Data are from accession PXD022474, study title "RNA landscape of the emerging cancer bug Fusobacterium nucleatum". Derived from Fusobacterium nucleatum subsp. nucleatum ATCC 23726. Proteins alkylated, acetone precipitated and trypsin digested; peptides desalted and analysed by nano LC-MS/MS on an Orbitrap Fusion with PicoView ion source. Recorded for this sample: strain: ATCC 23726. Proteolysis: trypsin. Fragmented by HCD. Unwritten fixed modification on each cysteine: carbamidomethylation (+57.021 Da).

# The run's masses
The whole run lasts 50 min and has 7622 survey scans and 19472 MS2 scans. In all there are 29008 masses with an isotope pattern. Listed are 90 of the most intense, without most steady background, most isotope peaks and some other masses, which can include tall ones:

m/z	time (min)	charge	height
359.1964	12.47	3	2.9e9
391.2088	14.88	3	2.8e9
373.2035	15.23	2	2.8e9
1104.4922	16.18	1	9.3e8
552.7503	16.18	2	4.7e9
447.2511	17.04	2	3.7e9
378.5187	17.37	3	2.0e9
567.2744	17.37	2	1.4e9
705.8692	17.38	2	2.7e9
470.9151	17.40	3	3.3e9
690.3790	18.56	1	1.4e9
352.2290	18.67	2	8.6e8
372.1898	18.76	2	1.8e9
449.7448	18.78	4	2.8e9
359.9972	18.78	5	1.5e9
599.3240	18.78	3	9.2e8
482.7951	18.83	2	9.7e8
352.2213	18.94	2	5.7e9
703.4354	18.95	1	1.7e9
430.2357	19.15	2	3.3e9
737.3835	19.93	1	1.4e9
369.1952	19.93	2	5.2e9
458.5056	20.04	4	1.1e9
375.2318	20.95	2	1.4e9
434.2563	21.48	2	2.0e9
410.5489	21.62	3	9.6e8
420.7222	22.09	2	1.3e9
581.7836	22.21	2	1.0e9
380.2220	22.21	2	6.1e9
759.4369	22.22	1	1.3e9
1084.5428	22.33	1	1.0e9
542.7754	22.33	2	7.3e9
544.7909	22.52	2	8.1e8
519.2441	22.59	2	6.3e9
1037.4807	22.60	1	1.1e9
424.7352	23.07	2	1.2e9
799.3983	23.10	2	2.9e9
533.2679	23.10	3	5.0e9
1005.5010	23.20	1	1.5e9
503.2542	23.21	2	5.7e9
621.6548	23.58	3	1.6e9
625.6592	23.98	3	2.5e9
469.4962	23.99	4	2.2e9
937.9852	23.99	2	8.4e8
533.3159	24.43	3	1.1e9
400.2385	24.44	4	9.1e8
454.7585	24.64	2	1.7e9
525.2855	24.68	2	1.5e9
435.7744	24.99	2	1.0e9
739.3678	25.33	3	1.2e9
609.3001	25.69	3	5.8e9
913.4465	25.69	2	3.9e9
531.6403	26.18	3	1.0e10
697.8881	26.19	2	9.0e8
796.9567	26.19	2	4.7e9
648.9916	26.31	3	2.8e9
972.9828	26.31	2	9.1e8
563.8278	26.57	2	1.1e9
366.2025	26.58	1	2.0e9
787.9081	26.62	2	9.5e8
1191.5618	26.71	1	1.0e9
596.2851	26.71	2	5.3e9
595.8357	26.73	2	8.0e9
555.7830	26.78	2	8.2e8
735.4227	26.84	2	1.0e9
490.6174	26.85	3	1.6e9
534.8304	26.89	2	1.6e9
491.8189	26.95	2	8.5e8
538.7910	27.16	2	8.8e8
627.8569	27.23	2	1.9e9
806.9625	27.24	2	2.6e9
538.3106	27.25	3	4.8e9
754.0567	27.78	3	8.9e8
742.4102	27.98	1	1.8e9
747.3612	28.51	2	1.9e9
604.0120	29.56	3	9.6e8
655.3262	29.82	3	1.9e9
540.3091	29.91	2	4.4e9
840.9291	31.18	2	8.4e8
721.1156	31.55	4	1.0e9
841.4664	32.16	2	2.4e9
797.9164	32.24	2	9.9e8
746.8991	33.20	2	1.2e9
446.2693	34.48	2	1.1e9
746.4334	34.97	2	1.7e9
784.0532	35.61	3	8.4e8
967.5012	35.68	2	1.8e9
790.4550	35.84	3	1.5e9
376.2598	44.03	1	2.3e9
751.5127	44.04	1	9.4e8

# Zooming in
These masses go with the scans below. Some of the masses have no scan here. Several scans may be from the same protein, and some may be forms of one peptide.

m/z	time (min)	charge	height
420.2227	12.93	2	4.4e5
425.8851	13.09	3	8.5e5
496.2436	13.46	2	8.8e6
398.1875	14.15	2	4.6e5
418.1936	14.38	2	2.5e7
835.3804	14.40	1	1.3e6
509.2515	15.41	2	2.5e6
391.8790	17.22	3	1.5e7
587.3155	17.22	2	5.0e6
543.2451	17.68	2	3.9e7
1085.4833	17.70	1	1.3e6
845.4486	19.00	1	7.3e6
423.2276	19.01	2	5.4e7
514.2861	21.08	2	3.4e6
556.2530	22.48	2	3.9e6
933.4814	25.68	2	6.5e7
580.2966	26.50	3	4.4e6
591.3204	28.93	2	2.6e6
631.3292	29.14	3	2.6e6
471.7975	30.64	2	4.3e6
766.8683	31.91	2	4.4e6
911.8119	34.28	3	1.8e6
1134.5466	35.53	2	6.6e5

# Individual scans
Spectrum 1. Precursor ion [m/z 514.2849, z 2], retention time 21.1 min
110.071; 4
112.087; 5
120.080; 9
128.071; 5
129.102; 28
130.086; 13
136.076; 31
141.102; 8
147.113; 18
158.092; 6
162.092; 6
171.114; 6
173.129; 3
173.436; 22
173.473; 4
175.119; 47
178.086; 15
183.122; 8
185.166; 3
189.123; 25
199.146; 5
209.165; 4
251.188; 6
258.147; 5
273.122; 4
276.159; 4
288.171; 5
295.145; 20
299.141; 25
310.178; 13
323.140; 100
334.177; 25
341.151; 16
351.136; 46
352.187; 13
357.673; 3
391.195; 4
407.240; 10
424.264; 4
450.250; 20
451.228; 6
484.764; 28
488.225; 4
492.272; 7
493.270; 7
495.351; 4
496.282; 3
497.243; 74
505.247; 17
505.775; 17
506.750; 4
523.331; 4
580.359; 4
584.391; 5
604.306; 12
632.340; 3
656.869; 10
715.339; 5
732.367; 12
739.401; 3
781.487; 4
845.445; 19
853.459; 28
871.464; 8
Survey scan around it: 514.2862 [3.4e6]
Candidates, best first:
* [+26.0157]-RLQVGTGDR (confidence 85%)
What each peak is: imm. R-NH3 at 112.09 | y_1-NH3 at 158.09 | y_1 at 175.12 | b_1 at 183.12 | VGT internal at 258.15 | y_2-NH3 at 273.12 | y_7-H2O++ at 357.67 | b_3-NH3 at 407.24 | b_3 at 424.26 | p-NH3++ at 505.78 | b_4 at 523.33 | b_5 at 580.36 | y_6 at 604.31 | y_7-NH3 at 715.34 | y_7 at 732.37 | y_8 at 845.45 | b_8 at 853.46

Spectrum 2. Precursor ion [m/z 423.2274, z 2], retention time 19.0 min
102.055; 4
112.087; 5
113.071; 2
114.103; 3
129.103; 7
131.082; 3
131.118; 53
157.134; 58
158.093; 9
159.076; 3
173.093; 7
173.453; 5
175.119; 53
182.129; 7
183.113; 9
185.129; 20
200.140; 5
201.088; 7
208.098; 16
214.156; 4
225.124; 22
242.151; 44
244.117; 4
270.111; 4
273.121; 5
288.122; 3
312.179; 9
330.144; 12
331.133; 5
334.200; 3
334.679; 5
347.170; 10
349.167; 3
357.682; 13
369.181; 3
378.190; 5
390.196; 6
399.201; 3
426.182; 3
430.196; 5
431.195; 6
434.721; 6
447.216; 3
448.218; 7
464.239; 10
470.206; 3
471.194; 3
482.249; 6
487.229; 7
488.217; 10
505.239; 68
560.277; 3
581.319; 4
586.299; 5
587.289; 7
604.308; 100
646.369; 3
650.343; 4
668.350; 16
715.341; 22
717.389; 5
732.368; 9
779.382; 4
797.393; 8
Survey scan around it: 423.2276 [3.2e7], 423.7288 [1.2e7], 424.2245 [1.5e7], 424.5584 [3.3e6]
Relative to scan 1, this peptide measures about 182.12 Da lighter. Recurring here: scan 1's y_1, y_6 and y_7. Shifted by that mass: that scan's b_3 to 242.15 (b_2 here).
Candidates, best first:
* LQVGTGDR (confidence 99%)
What each peak is: imm. R-NH3 at 112.09 | GT-CO internal at 131.08 | y_1-NH3 at 158.09 | GT internal at 159.08 | y_1 at 175.12 | a_2 at 214.16 | b_2-NH3 at 225.12 | b_2 at 242.15 | y_5-H2O++ at 244.12 | y_2-NH3 at 273.12 | y_3-NH3 at 330.14 | y_3 at 347.17 | y_7-H2O++ at 357.68 | y_4-NH3 at 431.20 | y_4 at 448.22 | y_5-H2O at 487.23 | y_5-NH3 at 488.22 | y_5 at 505.24 | y_6-H2O at 586.30 | y_6 at 604.31 | y_7-NH3 at 715.34 | y_7 at 732.37

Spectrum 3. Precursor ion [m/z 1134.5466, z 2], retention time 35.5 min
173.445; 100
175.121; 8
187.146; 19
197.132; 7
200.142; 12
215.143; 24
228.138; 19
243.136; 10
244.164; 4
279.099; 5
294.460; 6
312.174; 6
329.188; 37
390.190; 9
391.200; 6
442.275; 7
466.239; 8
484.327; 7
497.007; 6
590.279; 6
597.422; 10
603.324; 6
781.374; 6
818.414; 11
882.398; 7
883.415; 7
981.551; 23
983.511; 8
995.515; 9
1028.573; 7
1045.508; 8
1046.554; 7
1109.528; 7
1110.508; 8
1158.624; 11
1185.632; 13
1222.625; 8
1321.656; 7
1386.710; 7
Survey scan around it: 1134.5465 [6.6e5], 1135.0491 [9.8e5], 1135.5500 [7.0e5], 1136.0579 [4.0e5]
Candidates, best first:
* TINLYDYYLNLTNSNTM[+15.9949]AK (confidence 90%)
What each peak is: a_2 at 187.15 | b_2-H2O at 197.13 | y_2-H2O at 200.14 | b_2 at 215.14 | b_3 at 329.19 | NLY internal at 391.20 | b_4 at 442.28 | y_4 at 466.24 | y_7 at 781.37 | y_8-CH4SO at 818.41 | y_8 at 882.40 | b_7 at 883.42 | y_10 at 1109.53 | y_11-CH4SO at 1158.62 | y_11 at 1222.63 | b_11 at 1386.71

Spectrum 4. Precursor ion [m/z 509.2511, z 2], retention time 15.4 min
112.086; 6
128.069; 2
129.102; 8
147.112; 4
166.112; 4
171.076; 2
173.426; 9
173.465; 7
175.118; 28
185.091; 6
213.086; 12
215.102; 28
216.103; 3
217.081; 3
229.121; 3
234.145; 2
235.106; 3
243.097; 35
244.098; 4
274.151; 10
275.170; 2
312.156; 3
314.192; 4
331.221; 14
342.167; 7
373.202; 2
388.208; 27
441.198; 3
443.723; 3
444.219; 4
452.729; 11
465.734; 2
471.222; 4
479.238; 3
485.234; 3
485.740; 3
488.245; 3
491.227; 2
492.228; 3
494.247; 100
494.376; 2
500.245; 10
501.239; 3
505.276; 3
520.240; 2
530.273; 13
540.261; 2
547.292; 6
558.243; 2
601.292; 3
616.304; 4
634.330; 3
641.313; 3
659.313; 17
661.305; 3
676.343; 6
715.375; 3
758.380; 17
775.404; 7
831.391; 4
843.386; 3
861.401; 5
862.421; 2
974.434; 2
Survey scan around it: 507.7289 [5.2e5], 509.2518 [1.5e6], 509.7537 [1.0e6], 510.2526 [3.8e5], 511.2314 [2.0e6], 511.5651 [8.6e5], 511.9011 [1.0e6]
Candidates, best first:
* [+26.0157]-SEVESERR (confidence 80%)
What each peak is: imm. R-NH3 at 112.09 | y_1 at 175.12 | a_2 at 215.10 | ES internal at 217.08 | EV internal at 229.12 | b_2 at 243.10 | y_4++ at 274.15 | y_2-NH3 at 314.19 | y_2 at 331.22 | b_3 at 342.17 | y_6++ at 388.21 | y_7-H2O++ at 443.72 | y_7-NH3++ at 444.22 | y_7++ at 452.73 | p-H2O++ at 500.25 | y_4-NH3 at 530.27 | y_4 at 547.29 | b_5 at 558.24 | y_5-NH3 at 659.31 | y_5 at 676.34 | y_6-NH3 at 758.38 | y_6 at 775.40 | b_7 at 843.39

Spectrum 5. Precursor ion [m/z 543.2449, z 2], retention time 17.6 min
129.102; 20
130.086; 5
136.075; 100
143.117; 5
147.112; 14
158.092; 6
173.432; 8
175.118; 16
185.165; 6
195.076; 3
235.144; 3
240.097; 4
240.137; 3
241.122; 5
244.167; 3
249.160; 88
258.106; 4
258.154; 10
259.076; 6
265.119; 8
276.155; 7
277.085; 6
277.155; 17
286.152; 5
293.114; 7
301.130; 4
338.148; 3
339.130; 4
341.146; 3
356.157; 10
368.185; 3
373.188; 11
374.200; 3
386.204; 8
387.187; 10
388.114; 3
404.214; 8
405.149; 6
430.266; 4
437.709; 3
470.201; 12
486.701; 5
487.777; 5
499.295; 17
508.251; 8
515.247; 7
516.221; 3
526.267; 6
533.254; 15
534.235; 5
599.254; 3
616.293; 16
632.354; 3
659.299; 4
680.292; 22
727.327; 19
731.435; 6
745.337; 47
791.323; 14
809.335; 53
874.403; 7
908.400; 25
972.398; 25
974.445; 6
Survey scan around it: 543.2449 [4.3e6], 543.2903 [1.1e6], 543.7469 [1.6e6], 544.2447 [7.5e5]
Candidates, best first:
* LYEM[+15.9949]EQEK (confidence 99%)
What each peak is: y_1-H2O at 129.10 | y_1-NH3 at 130.09 | imm. Y at 136.08 | y_1 at 147.11 | EQ-H2O internal at 240.10 | a_2 at 249.16 | EQ internal at 258.11 | EM[+15.9949]-H2O internal at 259.08 | YE-CO internal at 265.12 | y_2 at 276.16 | EM[+15.9949] internal at 277.09 | b_2 at 277.16 | YE internal at 293.11 | y_3-H2O at 386.20 | y_3-NH3 at 387.19 | y_3 at 404.21 | y_7++ at 486.70 | y_4-H2O at 515.25 | y_4 at 533.25 | p-H2O++ at 534.24 | y_5-CH4SO at 616.29 | y_5 at 680.29 | y_6-CH4SO at 745.34 | y_6-H2O at 791.32 | y_6 at 809.34 | y_7-CH4SO at 908.40 | y_7 at 972.40

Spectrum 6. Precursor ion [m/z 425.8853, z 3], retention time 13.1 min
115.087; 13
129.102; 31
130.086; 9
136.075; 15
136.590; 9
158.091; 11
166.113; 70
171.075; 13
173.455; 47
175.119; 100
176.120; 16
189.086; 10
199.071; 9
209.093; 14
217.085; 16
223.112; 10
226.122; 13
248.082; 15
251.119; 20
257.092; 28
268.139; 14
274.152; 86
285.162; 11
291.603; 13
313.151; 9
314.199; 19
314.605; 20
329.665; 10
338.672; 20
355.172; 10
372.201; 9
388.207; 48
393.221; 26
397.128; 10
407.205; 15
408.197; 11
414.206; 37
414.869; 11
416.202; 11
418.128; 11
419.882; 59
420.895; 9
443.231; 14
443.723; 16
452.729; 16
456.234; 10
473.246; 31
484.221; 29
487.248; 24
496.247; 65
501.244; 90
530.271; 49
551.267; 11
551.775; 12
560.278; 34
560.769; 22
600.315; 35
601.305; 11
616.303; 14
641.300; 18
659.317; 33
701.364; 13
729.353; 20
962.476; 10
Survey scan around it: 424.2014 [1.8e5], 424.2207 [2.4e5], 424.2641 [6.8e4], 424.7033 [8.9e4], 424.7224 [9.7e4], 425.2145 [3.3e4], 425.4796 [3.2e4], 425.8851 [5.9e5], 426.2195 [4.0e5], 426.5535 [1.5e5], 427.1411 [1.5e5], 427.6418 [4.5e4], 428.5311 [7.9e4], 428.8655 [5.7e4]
Candidates, best first:
* QRSEVESERR (confidence 99%)
What each peak is: y_1-NH3 at 158.09 | y_2++ at 166.11 | y_1 at 175.12 | b_2-NH3 at 268.14 | y_4++ at 274.15 | b_2 at 285.16 | y_2-NH3 at 314.20 | y_5-H2O++ at 329.67 | y_5++ at 338.67 | b_3-NH3 at 355.17 | b_3 at 372.20 | y_6++ at 388.21 | p-H2O+++ at 419.88 | y_3-NH3 at 443.23 | y_7-H2O++ at 443.72 | y_7++ at 452.73 | a_4 at 473.25 | b_4-NH3 at 484.22 | y_8++ at 496.25 | b_4 at 501.24 | y_4-NH3 at 530.27 | b_9++ at 551.27 | b_5 at 600.32 | y_5-NH3 at 659.32 | b_6 at 729.35

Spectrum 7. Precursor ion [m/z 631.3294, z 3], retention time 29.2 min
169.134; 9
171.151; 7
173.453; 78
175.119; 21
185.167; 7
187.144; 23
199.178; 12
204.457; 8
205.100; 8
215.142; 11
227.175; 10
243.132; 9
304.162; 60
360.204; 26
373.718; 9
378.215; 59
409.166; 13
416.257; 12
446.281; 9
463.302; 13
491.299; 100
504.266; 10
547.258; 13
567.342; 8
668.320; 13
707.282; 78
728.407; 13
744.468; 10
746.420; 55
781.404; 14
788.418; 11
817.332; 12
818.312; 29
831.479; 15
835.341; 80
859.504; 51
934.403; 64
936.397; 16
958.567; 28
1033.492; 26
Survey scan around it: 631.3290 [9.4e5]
Candidates, best first:
* [+26.0157]-ITHLPTGIVVQCQDER (confidence 85%)
What each peak is: y_1 at 175.12 | y_2 at 304.16 | b_3-H2O at 360.20 | b_7++ at 373.72 | b_3 at 378.22 | y_6-H2O++ at 409.17 | a_4 at 463.30 | b_4 at 491.30 | y_5 at 707.28 | b_7-H2O at 728.41 | b_7 at 746.42 | y_6-H2O at 817.33 | y_6-NH3 at 818.31 | y_6 at 835.34 | b_8 at 859.50 | y_7 at 934.40 | b_9 at 958.57 | y_8 at 1033.49

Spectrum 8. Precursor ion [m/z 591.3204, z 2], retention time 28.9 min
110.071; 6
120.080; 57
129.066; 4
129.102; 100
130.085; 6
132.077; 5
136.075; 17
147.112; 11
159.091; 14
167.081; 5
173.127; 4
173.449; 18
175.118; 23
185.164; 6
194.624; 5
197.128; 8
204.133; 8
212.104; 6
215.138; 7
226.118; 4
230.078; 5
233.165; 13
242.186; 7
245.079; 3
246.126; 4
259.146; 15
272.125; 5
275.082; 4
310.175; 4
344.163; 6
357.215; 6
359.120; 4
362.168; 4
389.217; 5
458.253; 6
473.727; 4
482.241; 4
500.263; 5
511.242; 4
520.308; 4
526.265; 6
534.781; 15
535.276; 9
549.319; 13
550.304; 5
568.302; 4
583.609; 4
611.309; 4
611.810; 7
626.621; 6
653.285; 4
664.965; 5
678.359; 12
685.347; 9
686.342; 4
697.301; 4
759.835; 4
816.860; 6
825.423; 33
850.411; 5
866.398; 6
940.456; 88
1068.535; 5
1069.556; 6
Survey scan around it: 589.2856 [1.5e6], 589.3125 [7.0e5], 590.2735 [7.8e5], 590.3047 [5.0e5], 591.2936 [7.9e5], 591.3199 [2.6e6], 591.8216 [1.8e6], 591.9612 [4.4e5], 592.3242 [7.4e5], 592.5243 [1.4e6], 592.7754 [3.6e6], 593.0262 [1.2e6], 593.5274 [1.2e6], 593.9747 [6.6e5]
Candidates, best first:
* LKDFENFLR (confidence 99%)
What each peak is: imm. F at 120.08 | y_1 at 175.12 | b_2 at 242.19 | b_3 at 357.22 | y_8-NH3++ at 526.27 | y_8++ at 534.78 | y_4 at 549.32 | y_5 at 678.36 | y_6 at 825.42 | y_7 at 940.46 | y_8 at 1068.54

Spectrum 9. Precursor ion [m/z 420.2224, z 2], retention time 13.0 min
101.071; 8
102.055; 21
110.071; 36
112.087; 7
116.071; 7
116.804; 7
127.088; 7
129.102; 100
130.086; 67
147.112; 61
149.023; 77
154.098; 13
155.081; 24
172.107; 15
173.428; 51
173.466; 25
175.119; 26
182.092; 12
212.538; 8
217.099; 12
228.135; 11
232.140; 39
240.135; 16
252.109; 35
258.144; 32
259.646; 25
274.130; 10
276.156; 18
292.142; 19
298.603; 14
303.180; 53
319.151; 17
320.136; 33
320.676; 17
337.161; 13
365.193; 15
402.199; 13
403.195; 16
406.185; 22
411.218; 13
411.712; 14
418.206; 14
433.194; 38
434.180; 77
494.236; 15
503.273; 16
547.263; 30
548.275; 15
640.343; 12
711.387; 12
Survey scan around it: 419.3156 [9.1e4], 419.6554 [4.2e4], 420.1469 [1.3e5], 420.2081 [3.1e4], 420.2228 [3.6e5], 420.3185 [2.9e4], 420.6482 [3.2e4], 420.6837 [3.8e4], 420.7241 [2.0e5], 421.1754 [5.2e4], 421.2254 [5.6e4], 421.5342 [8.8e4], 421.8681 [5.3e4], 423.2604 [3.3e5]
Candidates, best first:
* QAHNLEK (confidence 98%)
What each peak is: a_1 at 101.07 | imm. E at 102.06 | imm. H at 110.07 | y_1-H2O at 129.10 | y_1-NH3 at 130.09 | y_1 at 147.11 | a_2 at 172.11 | b_2-H2O at 182.09 | b_4-H2O++ at 217.10 | NL internal at 228.14 | HN internal at 252.11 | y_2-H2O at 258.14 | b_5-NH3++ at 274.13 | y_2 at 276.16 | b_3-H2O at 319.15 | b_3-NH3 at 320.14 | y_5++ at 320.68 | b_3 at 337.16 | HNL internal at 365.19 | p-H2O++ at 411.22 | p-NH3++ at 411.71 | b_4-H2O at 433.19 | b_4-NH3 at 434.18 | HNLE internal at 494.24 | y_4 at 503.27 | b_5-NH3 at 547.26 | y_5 at 640.34 | y_6 at 711.39

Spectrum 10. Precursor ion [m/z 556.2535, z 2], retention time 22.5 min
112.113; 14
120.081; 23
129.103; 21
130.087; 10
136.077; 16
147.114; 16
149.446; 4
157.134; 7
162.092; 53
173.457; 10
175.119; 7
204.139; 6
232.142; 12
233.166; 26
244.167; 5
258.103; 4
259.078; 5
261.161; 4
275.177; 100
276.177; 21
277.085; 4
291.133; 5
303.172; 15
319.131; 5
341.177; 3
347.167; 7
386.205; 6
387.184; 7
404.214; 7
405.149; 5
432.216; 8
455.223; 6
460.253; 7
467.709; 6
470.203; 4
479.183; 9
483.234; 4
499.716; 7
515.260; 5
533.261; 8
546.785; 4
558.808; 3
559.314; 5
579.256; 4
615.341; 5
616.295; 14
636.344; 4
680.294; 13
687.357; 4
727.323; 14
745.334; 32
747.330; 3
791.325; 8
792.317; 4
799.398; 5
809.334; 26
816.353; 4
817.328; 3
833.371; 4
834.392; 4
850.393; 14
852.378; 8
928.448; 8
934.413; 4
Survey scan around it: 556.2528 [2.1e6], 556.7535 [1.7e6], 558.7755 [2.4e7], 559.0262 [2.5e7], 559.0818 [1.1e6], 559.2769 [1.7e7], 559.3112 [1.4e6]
Compared with scan 5, the neutral mass is about 26.02 Da heavier. Shared peaks include scan 5's y_1, y_3, y_4, y_5 and y_6. Shifted by that mass: that scan's b_2 to 303.17.
Candidates, best first:
* [+26.0157]-LYEM[+15.9949]EQEK (confidence 75%)
What each peak is: a_1 at 112.11 | y_1-H2O at 129.10 | y_1-NH3 at 130.09 | imm. Y at 136.08 | y_1 at 147.11 | a_2 at 275.18 | b_2 at 303.17 | y_3-H2O at 386.21 | y_3-NH3 at 387.18 | y_3 at 404.21 | M[+15.9949]EQ internal at 405.15 | b_3 at 432.22 | y_4 at 533.26 | b_4 at 579.26 | y_5-CH4SO at 616.30 | y_5 at 680.29 | y_6-H2O at 791.33 | y_6-NH3 at 792.32 | y_6 at 809.33

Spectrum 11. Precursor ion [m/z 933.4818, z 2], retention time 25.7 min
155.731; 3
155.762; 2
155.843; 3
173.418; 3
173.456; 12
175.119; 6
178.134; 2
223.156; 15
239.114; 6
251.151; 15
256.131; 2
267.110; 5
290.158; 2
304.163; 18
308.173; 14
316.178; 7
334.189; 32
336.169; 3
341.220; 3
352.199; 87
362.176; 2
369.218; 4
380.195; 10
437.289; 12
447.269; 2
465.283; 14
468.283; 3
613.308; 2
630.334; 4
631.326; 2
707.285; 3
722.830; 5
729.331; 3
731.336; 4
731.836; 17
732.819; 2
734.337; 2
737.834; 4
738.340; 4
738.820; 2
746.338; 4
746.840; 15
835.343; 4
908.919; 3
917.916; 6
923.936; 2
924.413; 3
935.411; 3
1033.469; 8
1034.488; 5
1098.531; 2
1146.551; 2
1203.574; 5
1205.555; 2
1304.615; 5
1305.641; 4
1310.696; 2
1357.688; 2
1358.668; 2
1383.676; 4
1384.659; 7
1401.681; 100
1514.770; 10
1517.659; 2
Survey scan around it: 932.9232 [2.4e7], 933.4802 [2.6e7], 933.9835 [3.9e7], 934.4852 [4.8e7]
Against scan 7, this peptide measures about 26.02 Da lighter. The peaks in common include that scan's y_1, y_2, y_5, y_6 and y_8. Shifted by that mass: that scan's b_3 to 352.20, b_4 to 465.28.
Candidates, best first:
* ITHLPTGIVVQCQDER (confidence 99%)
What each peak is: y_1 at 175.12 | HL-CO internal at 223.16 | TH internal at 239.11 | HL internal at 251.15 | PTG internal at 256.13 | y_2 at 304.16 | b_3-H2O at 334.19 | b_3 at 352.20 | a_4 at 437.29 | b_4-H2O at 447.27 | b_4 at 465.28 | PTGIV internal at 468.28 | y_5 at 707.29 | y_6 at 835.34 | y_8 at 1033.47 | y_9 at 1146.55 | y_10 at 1203.57 | y_11 at 1304.62 | y_12-H2O at 1383.68 | y_12-NH3 at 1384.66 | y_12 at 1401.68 | y_13 at 1514.77

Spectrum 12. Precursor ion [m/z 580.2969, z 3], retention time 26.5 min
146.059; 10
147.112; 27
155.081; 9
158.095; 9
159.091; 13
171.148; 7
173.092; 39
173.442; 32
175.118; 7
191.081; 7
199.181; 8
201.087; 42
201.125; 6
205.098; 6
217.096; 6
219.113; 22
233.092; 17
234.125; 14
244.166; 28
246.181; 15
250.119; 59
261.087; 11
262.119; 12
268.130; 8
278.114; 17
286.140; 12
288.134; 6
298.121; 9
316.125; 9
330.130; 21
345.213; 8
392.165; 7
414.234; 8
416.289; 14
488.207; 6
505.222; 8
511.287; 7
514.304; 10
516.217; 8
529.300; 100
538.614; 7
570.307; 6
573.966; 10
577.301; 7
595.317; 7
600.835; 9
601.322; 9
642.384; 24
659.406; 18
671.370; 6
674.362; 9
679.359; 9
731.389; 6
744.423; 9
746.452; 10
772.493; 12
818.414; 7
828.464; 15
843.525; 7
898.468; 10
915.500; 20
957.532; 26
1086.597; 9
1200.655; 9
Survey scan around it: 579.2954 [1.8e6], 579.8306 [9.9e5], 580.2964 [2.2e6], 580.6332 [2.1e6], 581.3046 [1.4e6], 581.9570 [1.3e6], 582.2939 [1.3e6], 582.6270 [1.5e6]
Candidates, best first:
* NYNFNENAIKDGIVK (confidence 99%)
What each peak is: y_1 at 147.11 | y_2 at 246.18 | a_2 at 250.12 | b_2-NH3 at 261.09 | b_2 at 278.11 | DGI internal at 286.14 | IKDG internal at 414.23 | y_4 at 416.29 | y_11++ at 600.84 | y_6-NH3 at 642.38 | y_6 at 659.41 | y_12++ at 674.36 | y_13++ at 731.39 | y_7 at 772.49 | y_8 at 843.53 | y_10 at 1086.60 | y_11 at 1200.66

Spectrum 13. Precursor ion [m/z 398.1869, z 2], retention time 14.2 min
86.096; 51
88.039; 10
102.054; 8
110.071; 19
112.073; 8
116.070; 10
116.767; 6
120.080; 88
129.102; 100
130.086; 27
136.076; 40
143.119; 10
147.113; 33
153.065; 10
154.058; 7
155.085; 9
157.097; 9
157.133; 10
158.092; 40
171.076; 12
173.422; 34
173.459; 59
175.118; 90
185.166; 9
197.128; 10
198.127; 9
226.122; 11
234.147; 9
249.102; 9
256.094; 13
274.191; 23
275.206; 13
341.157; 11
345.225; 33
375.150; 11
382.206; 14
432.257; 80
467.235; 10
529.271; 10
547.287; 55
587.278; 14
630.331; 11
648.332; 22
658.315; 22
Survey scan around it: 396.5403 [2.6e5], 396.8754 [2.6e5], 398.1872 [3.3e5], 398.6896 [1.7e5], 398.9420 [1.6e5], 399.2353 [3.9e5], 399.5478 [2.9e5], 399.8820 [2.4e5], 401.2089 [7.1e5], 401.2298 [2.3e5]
Candidates, best first:
* M[+15.9949]TDSAVR (confidence 99%)
What each peak is: imm. D at 88.04 | y_1-NH3 at 158.09 | y_1 at 175.12 | y_2 at 274.19 | y_3 at 345.23 | TDSA internal at 375.15 | y_4 at 432.26 | y_5-H2O at 529.27 | y_5 at 547.29 | y_6-H2O at 630.33 | y_6 at 648.33

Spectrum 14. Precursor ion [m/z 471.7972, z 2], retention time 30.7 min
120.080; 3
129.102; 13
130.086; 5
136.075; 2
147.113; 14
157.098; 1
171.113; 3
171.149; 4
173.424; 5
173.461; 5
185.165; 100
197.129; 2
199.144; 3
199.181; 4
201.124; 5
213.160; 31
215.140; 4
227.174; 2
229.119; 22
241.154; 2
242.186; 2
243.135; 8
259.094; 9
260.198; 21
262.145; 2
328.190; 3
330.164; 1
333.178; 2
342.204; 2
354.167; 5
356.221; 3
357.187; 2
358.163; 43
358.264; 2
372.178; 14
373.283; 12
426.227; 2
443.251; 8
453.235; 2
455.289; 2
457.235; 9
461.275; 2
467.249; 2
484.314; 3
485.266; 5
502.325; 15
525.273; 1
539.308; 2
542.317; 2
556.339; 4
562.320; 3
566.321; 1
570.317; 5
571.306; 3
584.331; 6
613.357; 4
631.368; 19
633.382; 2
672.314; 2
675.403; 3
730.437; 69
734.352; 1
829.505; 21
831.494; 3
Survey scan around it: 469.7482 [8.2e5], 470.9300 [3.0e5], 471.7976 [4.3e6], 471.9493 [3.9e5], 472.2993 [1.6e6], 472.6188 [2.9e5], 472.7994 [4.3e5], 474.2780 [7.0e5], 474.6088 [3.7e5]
Candidates, best first:
* IVVEELLK (confidence 99%)
What each peak is: y_1-H2O at 129.10 | y_1-NH3 at 130.09 | y_1 at 147.11 | VV-CO internal at 171.15 | a_2 at 185.17 | VV internal at 199.14 | LL-CO internal at 199.18 | VE-CO internal at 201.12 | b_2 at 213.16 | EL-CO internal at 215.14 | LL internal at 227.17 | VE internal at 229.12 | y_2-H2O at 242.19 | EL internal at 243.14 | EE internal at 259.09 | y_2 at 260.20 | VVE internal at 328.19 | EEL-H2O internal at 354.17 | ELL internal at 356.22 | VEE internal at 358.16 | EEL internal at 372.18 | y_3 at 373.28 | y_4-H2O at 484.31 | y_4 at 502.33 | a_5 at 542.32 | b_5 at 570.32 | y_5-H2O at 613.36 | y_5 at 631.37 | y_6 at 730.44 | y_7 at 829.51

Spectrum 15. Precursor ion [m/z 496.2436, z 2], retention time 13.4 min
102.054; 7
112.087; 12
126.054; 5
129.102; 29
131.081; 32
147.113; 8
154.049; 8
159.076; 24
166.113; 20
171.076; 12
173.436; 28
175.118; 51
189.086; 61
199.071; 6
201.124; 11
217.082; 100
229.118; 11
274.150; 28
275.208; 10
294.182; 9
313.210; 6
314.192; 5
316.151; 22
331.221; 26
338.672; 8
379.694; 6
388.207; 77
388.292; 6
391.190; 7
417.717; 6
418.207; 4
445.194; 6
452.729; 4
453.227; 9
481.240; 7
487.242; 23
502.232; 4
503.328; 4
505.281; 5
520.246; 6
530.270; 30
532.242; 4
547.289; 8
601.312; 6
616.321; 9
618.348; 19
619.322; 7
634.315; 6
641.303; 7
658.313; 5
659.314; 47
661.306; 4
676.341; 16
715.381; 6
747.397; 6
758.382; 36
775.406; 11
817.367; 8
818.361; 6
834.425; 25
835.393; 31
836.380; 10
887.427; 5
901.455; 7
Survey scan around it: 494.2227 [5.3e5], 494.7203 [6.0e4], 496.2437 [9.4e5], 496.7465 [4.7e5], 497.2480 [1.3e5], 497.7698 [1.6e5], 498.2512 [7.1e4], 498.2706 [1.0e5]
Against scan 6, the neutral mass is about 284.16 Da lighter. Shared peaks include that scan's y_1, y_4++, y_5++, y_6++ and y_7++. Moved by the same mass: that scan's b_4 to 217.08 (b_2 here), b_5 to 316.15 (b_3 here), b_6 to 445.19 (b_4 here).
Candidates, best first:
* SEVESERR (confidence 99%)
What each peak is: imm. E at 102.05 | imm. R-NH3 at 112.09 | y_1 at 175.12 | a_2 at 189.09 | b_2-H2O at 199.07 | EV-CO internal at 201.12 | b_2 at 217.08 | EV internal at 229.12 | y_4++ at 274.15 | y_2-H2O at 313.21 | y_2-NH3 at 314.19 | b_3 at 316.15 | y_2 at 331.22 | y_5++ at 338.67 | y_6-NH3++ at 379.69 | y_6++ at 388.21 | b_4 at 445.19 | y_7++ at 452.73 | p-H2O++ at 487.24 | y_4-NH3 at 530.27 | y_4 at 547.29 | y_5-NH3 at 659.31 | y_5 at 676.34 | y_6-NH3 at 758.38 | y_6 at 775.41 | b_7 at 817.37 | y_7-NH3 at 887.43

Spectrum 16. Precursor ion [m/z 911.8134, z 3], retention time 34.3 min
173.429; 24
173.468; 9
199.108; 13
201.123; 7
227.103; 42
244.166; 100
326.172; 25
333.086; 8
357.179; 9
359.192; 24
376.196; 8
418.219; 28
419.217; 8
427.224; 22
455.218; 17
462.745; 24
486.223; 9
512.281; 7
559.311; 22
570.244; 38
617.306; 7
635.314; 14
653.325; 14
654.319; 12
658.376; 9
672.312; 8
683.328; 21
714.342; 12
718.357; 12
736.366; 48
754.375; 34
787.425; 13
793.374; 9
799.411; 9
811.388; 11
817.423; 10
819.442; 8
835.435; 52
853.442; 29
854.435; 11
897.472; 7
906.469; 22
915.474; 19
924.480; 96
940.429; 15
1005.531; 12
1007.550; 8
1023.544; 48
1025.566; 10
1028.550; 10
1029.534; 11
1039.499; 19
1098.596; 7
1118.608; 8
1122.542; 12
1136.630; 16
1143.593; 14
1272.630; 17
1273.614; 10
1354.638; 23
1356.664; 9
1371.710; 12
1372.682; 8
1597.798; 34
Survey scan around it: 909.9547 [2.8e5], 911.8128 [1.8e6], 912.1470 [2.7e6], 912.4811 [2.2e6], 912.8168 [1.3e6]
Candidates, best first:
* [+42.0106]-IHTSTATVAVLPEVEDIQEVTVDPK (confidence 90%)
What each peak is: PE-CO internal at 199.11 | TV internal at 201.12 | PE internal at 227.10 | y_2 at 244.17 | PEV internal at 326.17 | DIQ internal at 357.18 | y_3 at 359.19 | b_3-H2O at 376.20 | b_8-H2O++ at 418.22 | b_8++ at 427.22 | b_9++ at 462.75 | EDIQ internal at 486.22 | b_10++ at 512.28 | y_5 at 559.31 | PEVED internal at 570.24 | b_6-H2O at 635.31 | b_6 at 653.33 | y_6 at 658.38 | PEVEDI internal at 683.33 | b_7-H2O at 736.37 | b_7 at 754.38 | y_7 at 787.43 | y_14++ at 799.41 | b_8-H2O at 835.44 | b_8 at 853.44 | y_8-H2O at 897.47 | b_9-H2O at 906.47 | y_8 at 915.47 | b_9 at 924.48 | b_10-H2O at 1005.53 | b_10 at 1023.54 | y_9 at 1028.55 | b_19-H2O++ at 1029.53 | b_11-H2O at 1118.61 | b_11 at 1136.63 | y_10 at 1143.59 | y_11 at 1272.63 | y_12 at 1371.71 | y_14 at 1597.80

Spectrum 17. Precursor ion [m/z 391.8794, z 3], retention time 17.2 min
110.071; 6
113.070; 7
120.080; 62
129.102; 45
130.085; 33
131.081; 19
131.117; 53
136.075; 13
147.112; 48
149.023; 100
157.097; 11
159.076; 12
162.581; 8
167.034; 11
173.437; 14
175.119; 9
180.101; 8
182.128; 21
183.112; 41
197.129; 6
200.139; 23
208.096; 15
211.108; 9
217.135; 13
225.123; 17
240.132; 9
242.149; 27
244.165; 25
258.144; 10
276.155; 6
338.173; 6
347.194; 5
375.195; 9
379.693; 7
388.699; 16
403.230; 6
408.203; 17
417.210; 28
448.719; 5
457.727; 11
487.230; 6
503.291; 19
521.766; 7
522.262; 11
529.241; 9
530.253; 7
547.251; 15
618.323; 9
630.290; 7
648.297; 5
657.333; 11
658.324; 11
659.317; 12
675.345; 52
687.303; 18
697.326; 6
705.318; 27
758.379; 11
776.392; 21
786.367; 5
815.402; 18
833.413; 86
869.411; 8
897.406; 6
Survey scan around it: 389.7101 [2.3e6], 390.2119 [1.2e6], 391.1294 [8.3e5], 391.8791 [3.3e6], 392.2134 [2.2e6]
Relative to scan 2, this peptide measures about 328.18 Da heavier. The peaks in common include scan 2's b_2. Shifted by that mass: scan 2's y_1 to 503.29 (y_4 here), y_3 to 675.35 (y_6 here), y_4 to 776.39 (y_7 here), y_5 to 833.41 (y_8 here).
Candidates, best first:
* LQVGTGDRAEK (confidence 99%)
What each peak is: y_1-H2O at 129.10 | y_1-NH3 at 130.09 | GT-CO internal at 131.08 | y_1 at 147.11 | VG internal at 157.10 | GT internal at 159.08 | b_2-NH3 at 225.12 | b_2 at 242.15 | y_2-H2O at 258.14 | y_2 at 276.16 | y_6++ at 338.17 | y_3 at 347.19 | y_7-H2O++ at 379.69 | y_7++ at 388.70 | y_8-H2O++ at 408.20 | y_8++ at 417.21 | y_4 at 503.29 | y_10-H2O++ at 521.77 | y_10-NH3++ at 522.26 | y_5 at 618.32 | y_6-H2O at 657.33 | y_6-NH3 at 658.32 | y_6 at 675.35 | y_7-H2O at 758.38 | y_7 at 776.39 | y_8-H2O at 815.40 | y_8 at 833.41

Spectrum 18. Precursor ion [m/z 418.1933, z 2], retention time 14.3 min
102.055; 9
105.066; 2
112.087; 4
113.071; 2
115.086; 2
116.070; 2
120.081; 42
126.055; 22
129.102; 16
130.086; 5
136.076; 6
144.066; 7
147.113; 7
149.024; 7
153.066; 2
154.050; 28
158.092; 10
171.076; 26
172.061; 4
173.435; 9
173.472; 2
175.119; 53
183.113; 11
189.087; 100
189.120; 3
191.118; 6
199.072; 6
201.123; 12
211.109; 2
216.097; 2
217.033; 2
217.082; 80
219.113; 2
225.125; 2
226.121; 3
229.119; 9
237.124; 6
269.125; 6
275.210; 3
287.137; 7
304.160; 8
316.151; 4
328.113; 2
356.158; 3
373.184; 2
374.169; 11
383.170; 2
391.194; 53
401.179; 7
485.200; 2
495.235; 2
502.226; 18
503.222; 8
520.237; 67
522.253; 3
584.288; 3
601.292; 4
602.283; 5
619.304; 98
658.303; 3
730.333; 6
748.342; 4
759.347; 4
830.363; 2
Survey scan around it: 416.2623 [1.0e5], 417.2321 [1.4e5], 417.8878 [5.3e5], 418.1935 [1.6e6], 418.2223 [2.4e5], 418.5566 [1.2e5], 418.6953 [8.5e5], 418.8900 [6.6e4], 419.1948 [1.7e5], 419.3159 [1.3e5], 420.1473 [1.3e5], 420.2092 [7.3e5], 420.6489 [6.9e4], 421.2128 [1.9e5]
Relative to scan 15, this peptide measures about 156.10 Da lighter. The peaks in common include that scan's b_2, b_3 and y_1. Shifted by that mass: that scan's y_4 to 391.19 (y_3 here), y_5 to 520.24 (y_4 here), y_6 to 619.30 (y_5 here).
Candidates, best first:
* SEVESER (confidence 99%)
What each peak is: imm. E at 102.06 | imm. R-NH3 at 112.09 | y_1-NH3 at 158.09 | y_1 at 175.12 | a_2 at 189.09 | b_2-H2O at 199.07 | EV-CO internal at 201.12 | EV-H2O internal at 211.11 | b_2 at 217.08 | EV internal at 229.12 | y_2-NH3 at 287.14 | y_2 at 304.16 | b_3 at 316.15 | y_3-H2O at 373.18 | y_3-NH3 at 374.17 | y_3 at 391.19 | y_4-H2O at 502.23 | y_4 at 520.24 | y_5-H2O at 601.29 | y_5-NH3 at 602.28 | y_5 at 619.30 | y_6-H2O at 730.33 | y_6 at 748.34

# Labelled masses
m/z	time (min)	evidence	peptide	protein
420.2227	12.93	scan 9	QAHNLEK	Putative phage tail component domain protein (D5RDQ1)
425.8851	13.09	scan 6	QRSEVESERR	prfA
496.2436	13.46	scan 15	SEVESERR	prfA
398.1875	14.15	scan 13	M[+15.9949]TDSAVR	prfA
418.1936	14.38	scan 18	SEVESER	prfA
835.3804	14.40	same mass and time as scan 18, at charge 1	SEVESER	prfA
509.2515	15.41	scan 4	[+26.0157]-SEVESERR (uncertain)	prfA, if the peptide is right
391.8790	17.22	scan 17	LQVGTGDRAEK	prfA
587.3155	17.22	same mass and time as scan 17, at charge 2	LQVGTGDRAEK	prfA
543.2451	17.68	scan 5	LYEM[+15.9949]EQEK	prfA
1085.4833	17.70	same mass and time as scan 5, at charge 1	LYEM[+15.9949]EQEK	prfA
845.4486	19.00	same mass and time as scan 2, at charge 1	LQVGTGDR	prfA
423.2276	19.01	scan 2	LQVGTGDR	prfA
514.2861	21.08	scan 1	[+26.0157]-RLQVGTGDR	prfA
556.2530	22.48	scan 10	[+26.0157]-LYEM[+15.9949]EQEK (uncertain)	prfA, if the peptide is right
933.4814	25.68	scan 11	ITHLPTGIVVQCQDER	prfA
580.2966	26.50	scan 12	NYNFNENAIKDGIVK	Putative phage tail component domain protein (D5RDQ1)
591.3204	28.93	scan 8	LKDFENFLR	Putative phage tail component domain protein (D5RDQ1)
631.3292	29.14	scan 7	[+26.0157]-ITHLPTGIVVQCQDER	prfA
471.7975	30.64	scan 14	IVVEELLK	Putative phage tail component domain protein (D5RDQ1)
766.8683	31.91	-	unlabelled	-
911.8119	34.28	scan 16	[+42.0106]-IHTSTATVAVLPEVEDIQEVTVDPK	prfA
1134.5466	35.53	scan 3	TINLYDYYLNLTNSNTM[+15.9949]AK	Putative phage tail component domain protein (D5RDQ1)

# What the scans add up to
- Scans 1, 2, 5, 6, 7, 11, 13, 15, 16, 17 and 18: 10 peptides of Peptide chain release factor 1 (prfA, Q8R5W0). These scans cover residues 203-227, 246-268 and 285-313 of its 365 residues. Scans 4 and 10 may belong here too.
- Scans 3, 8, 9, 12 and 14: 5 peptides of Putative phage tail component domain protein (HMPREF0397_1336, D5RDQ1). These scans cover residues 26-40, 72-90, 221-229, 302-309 and 355-361 of its 370 residues.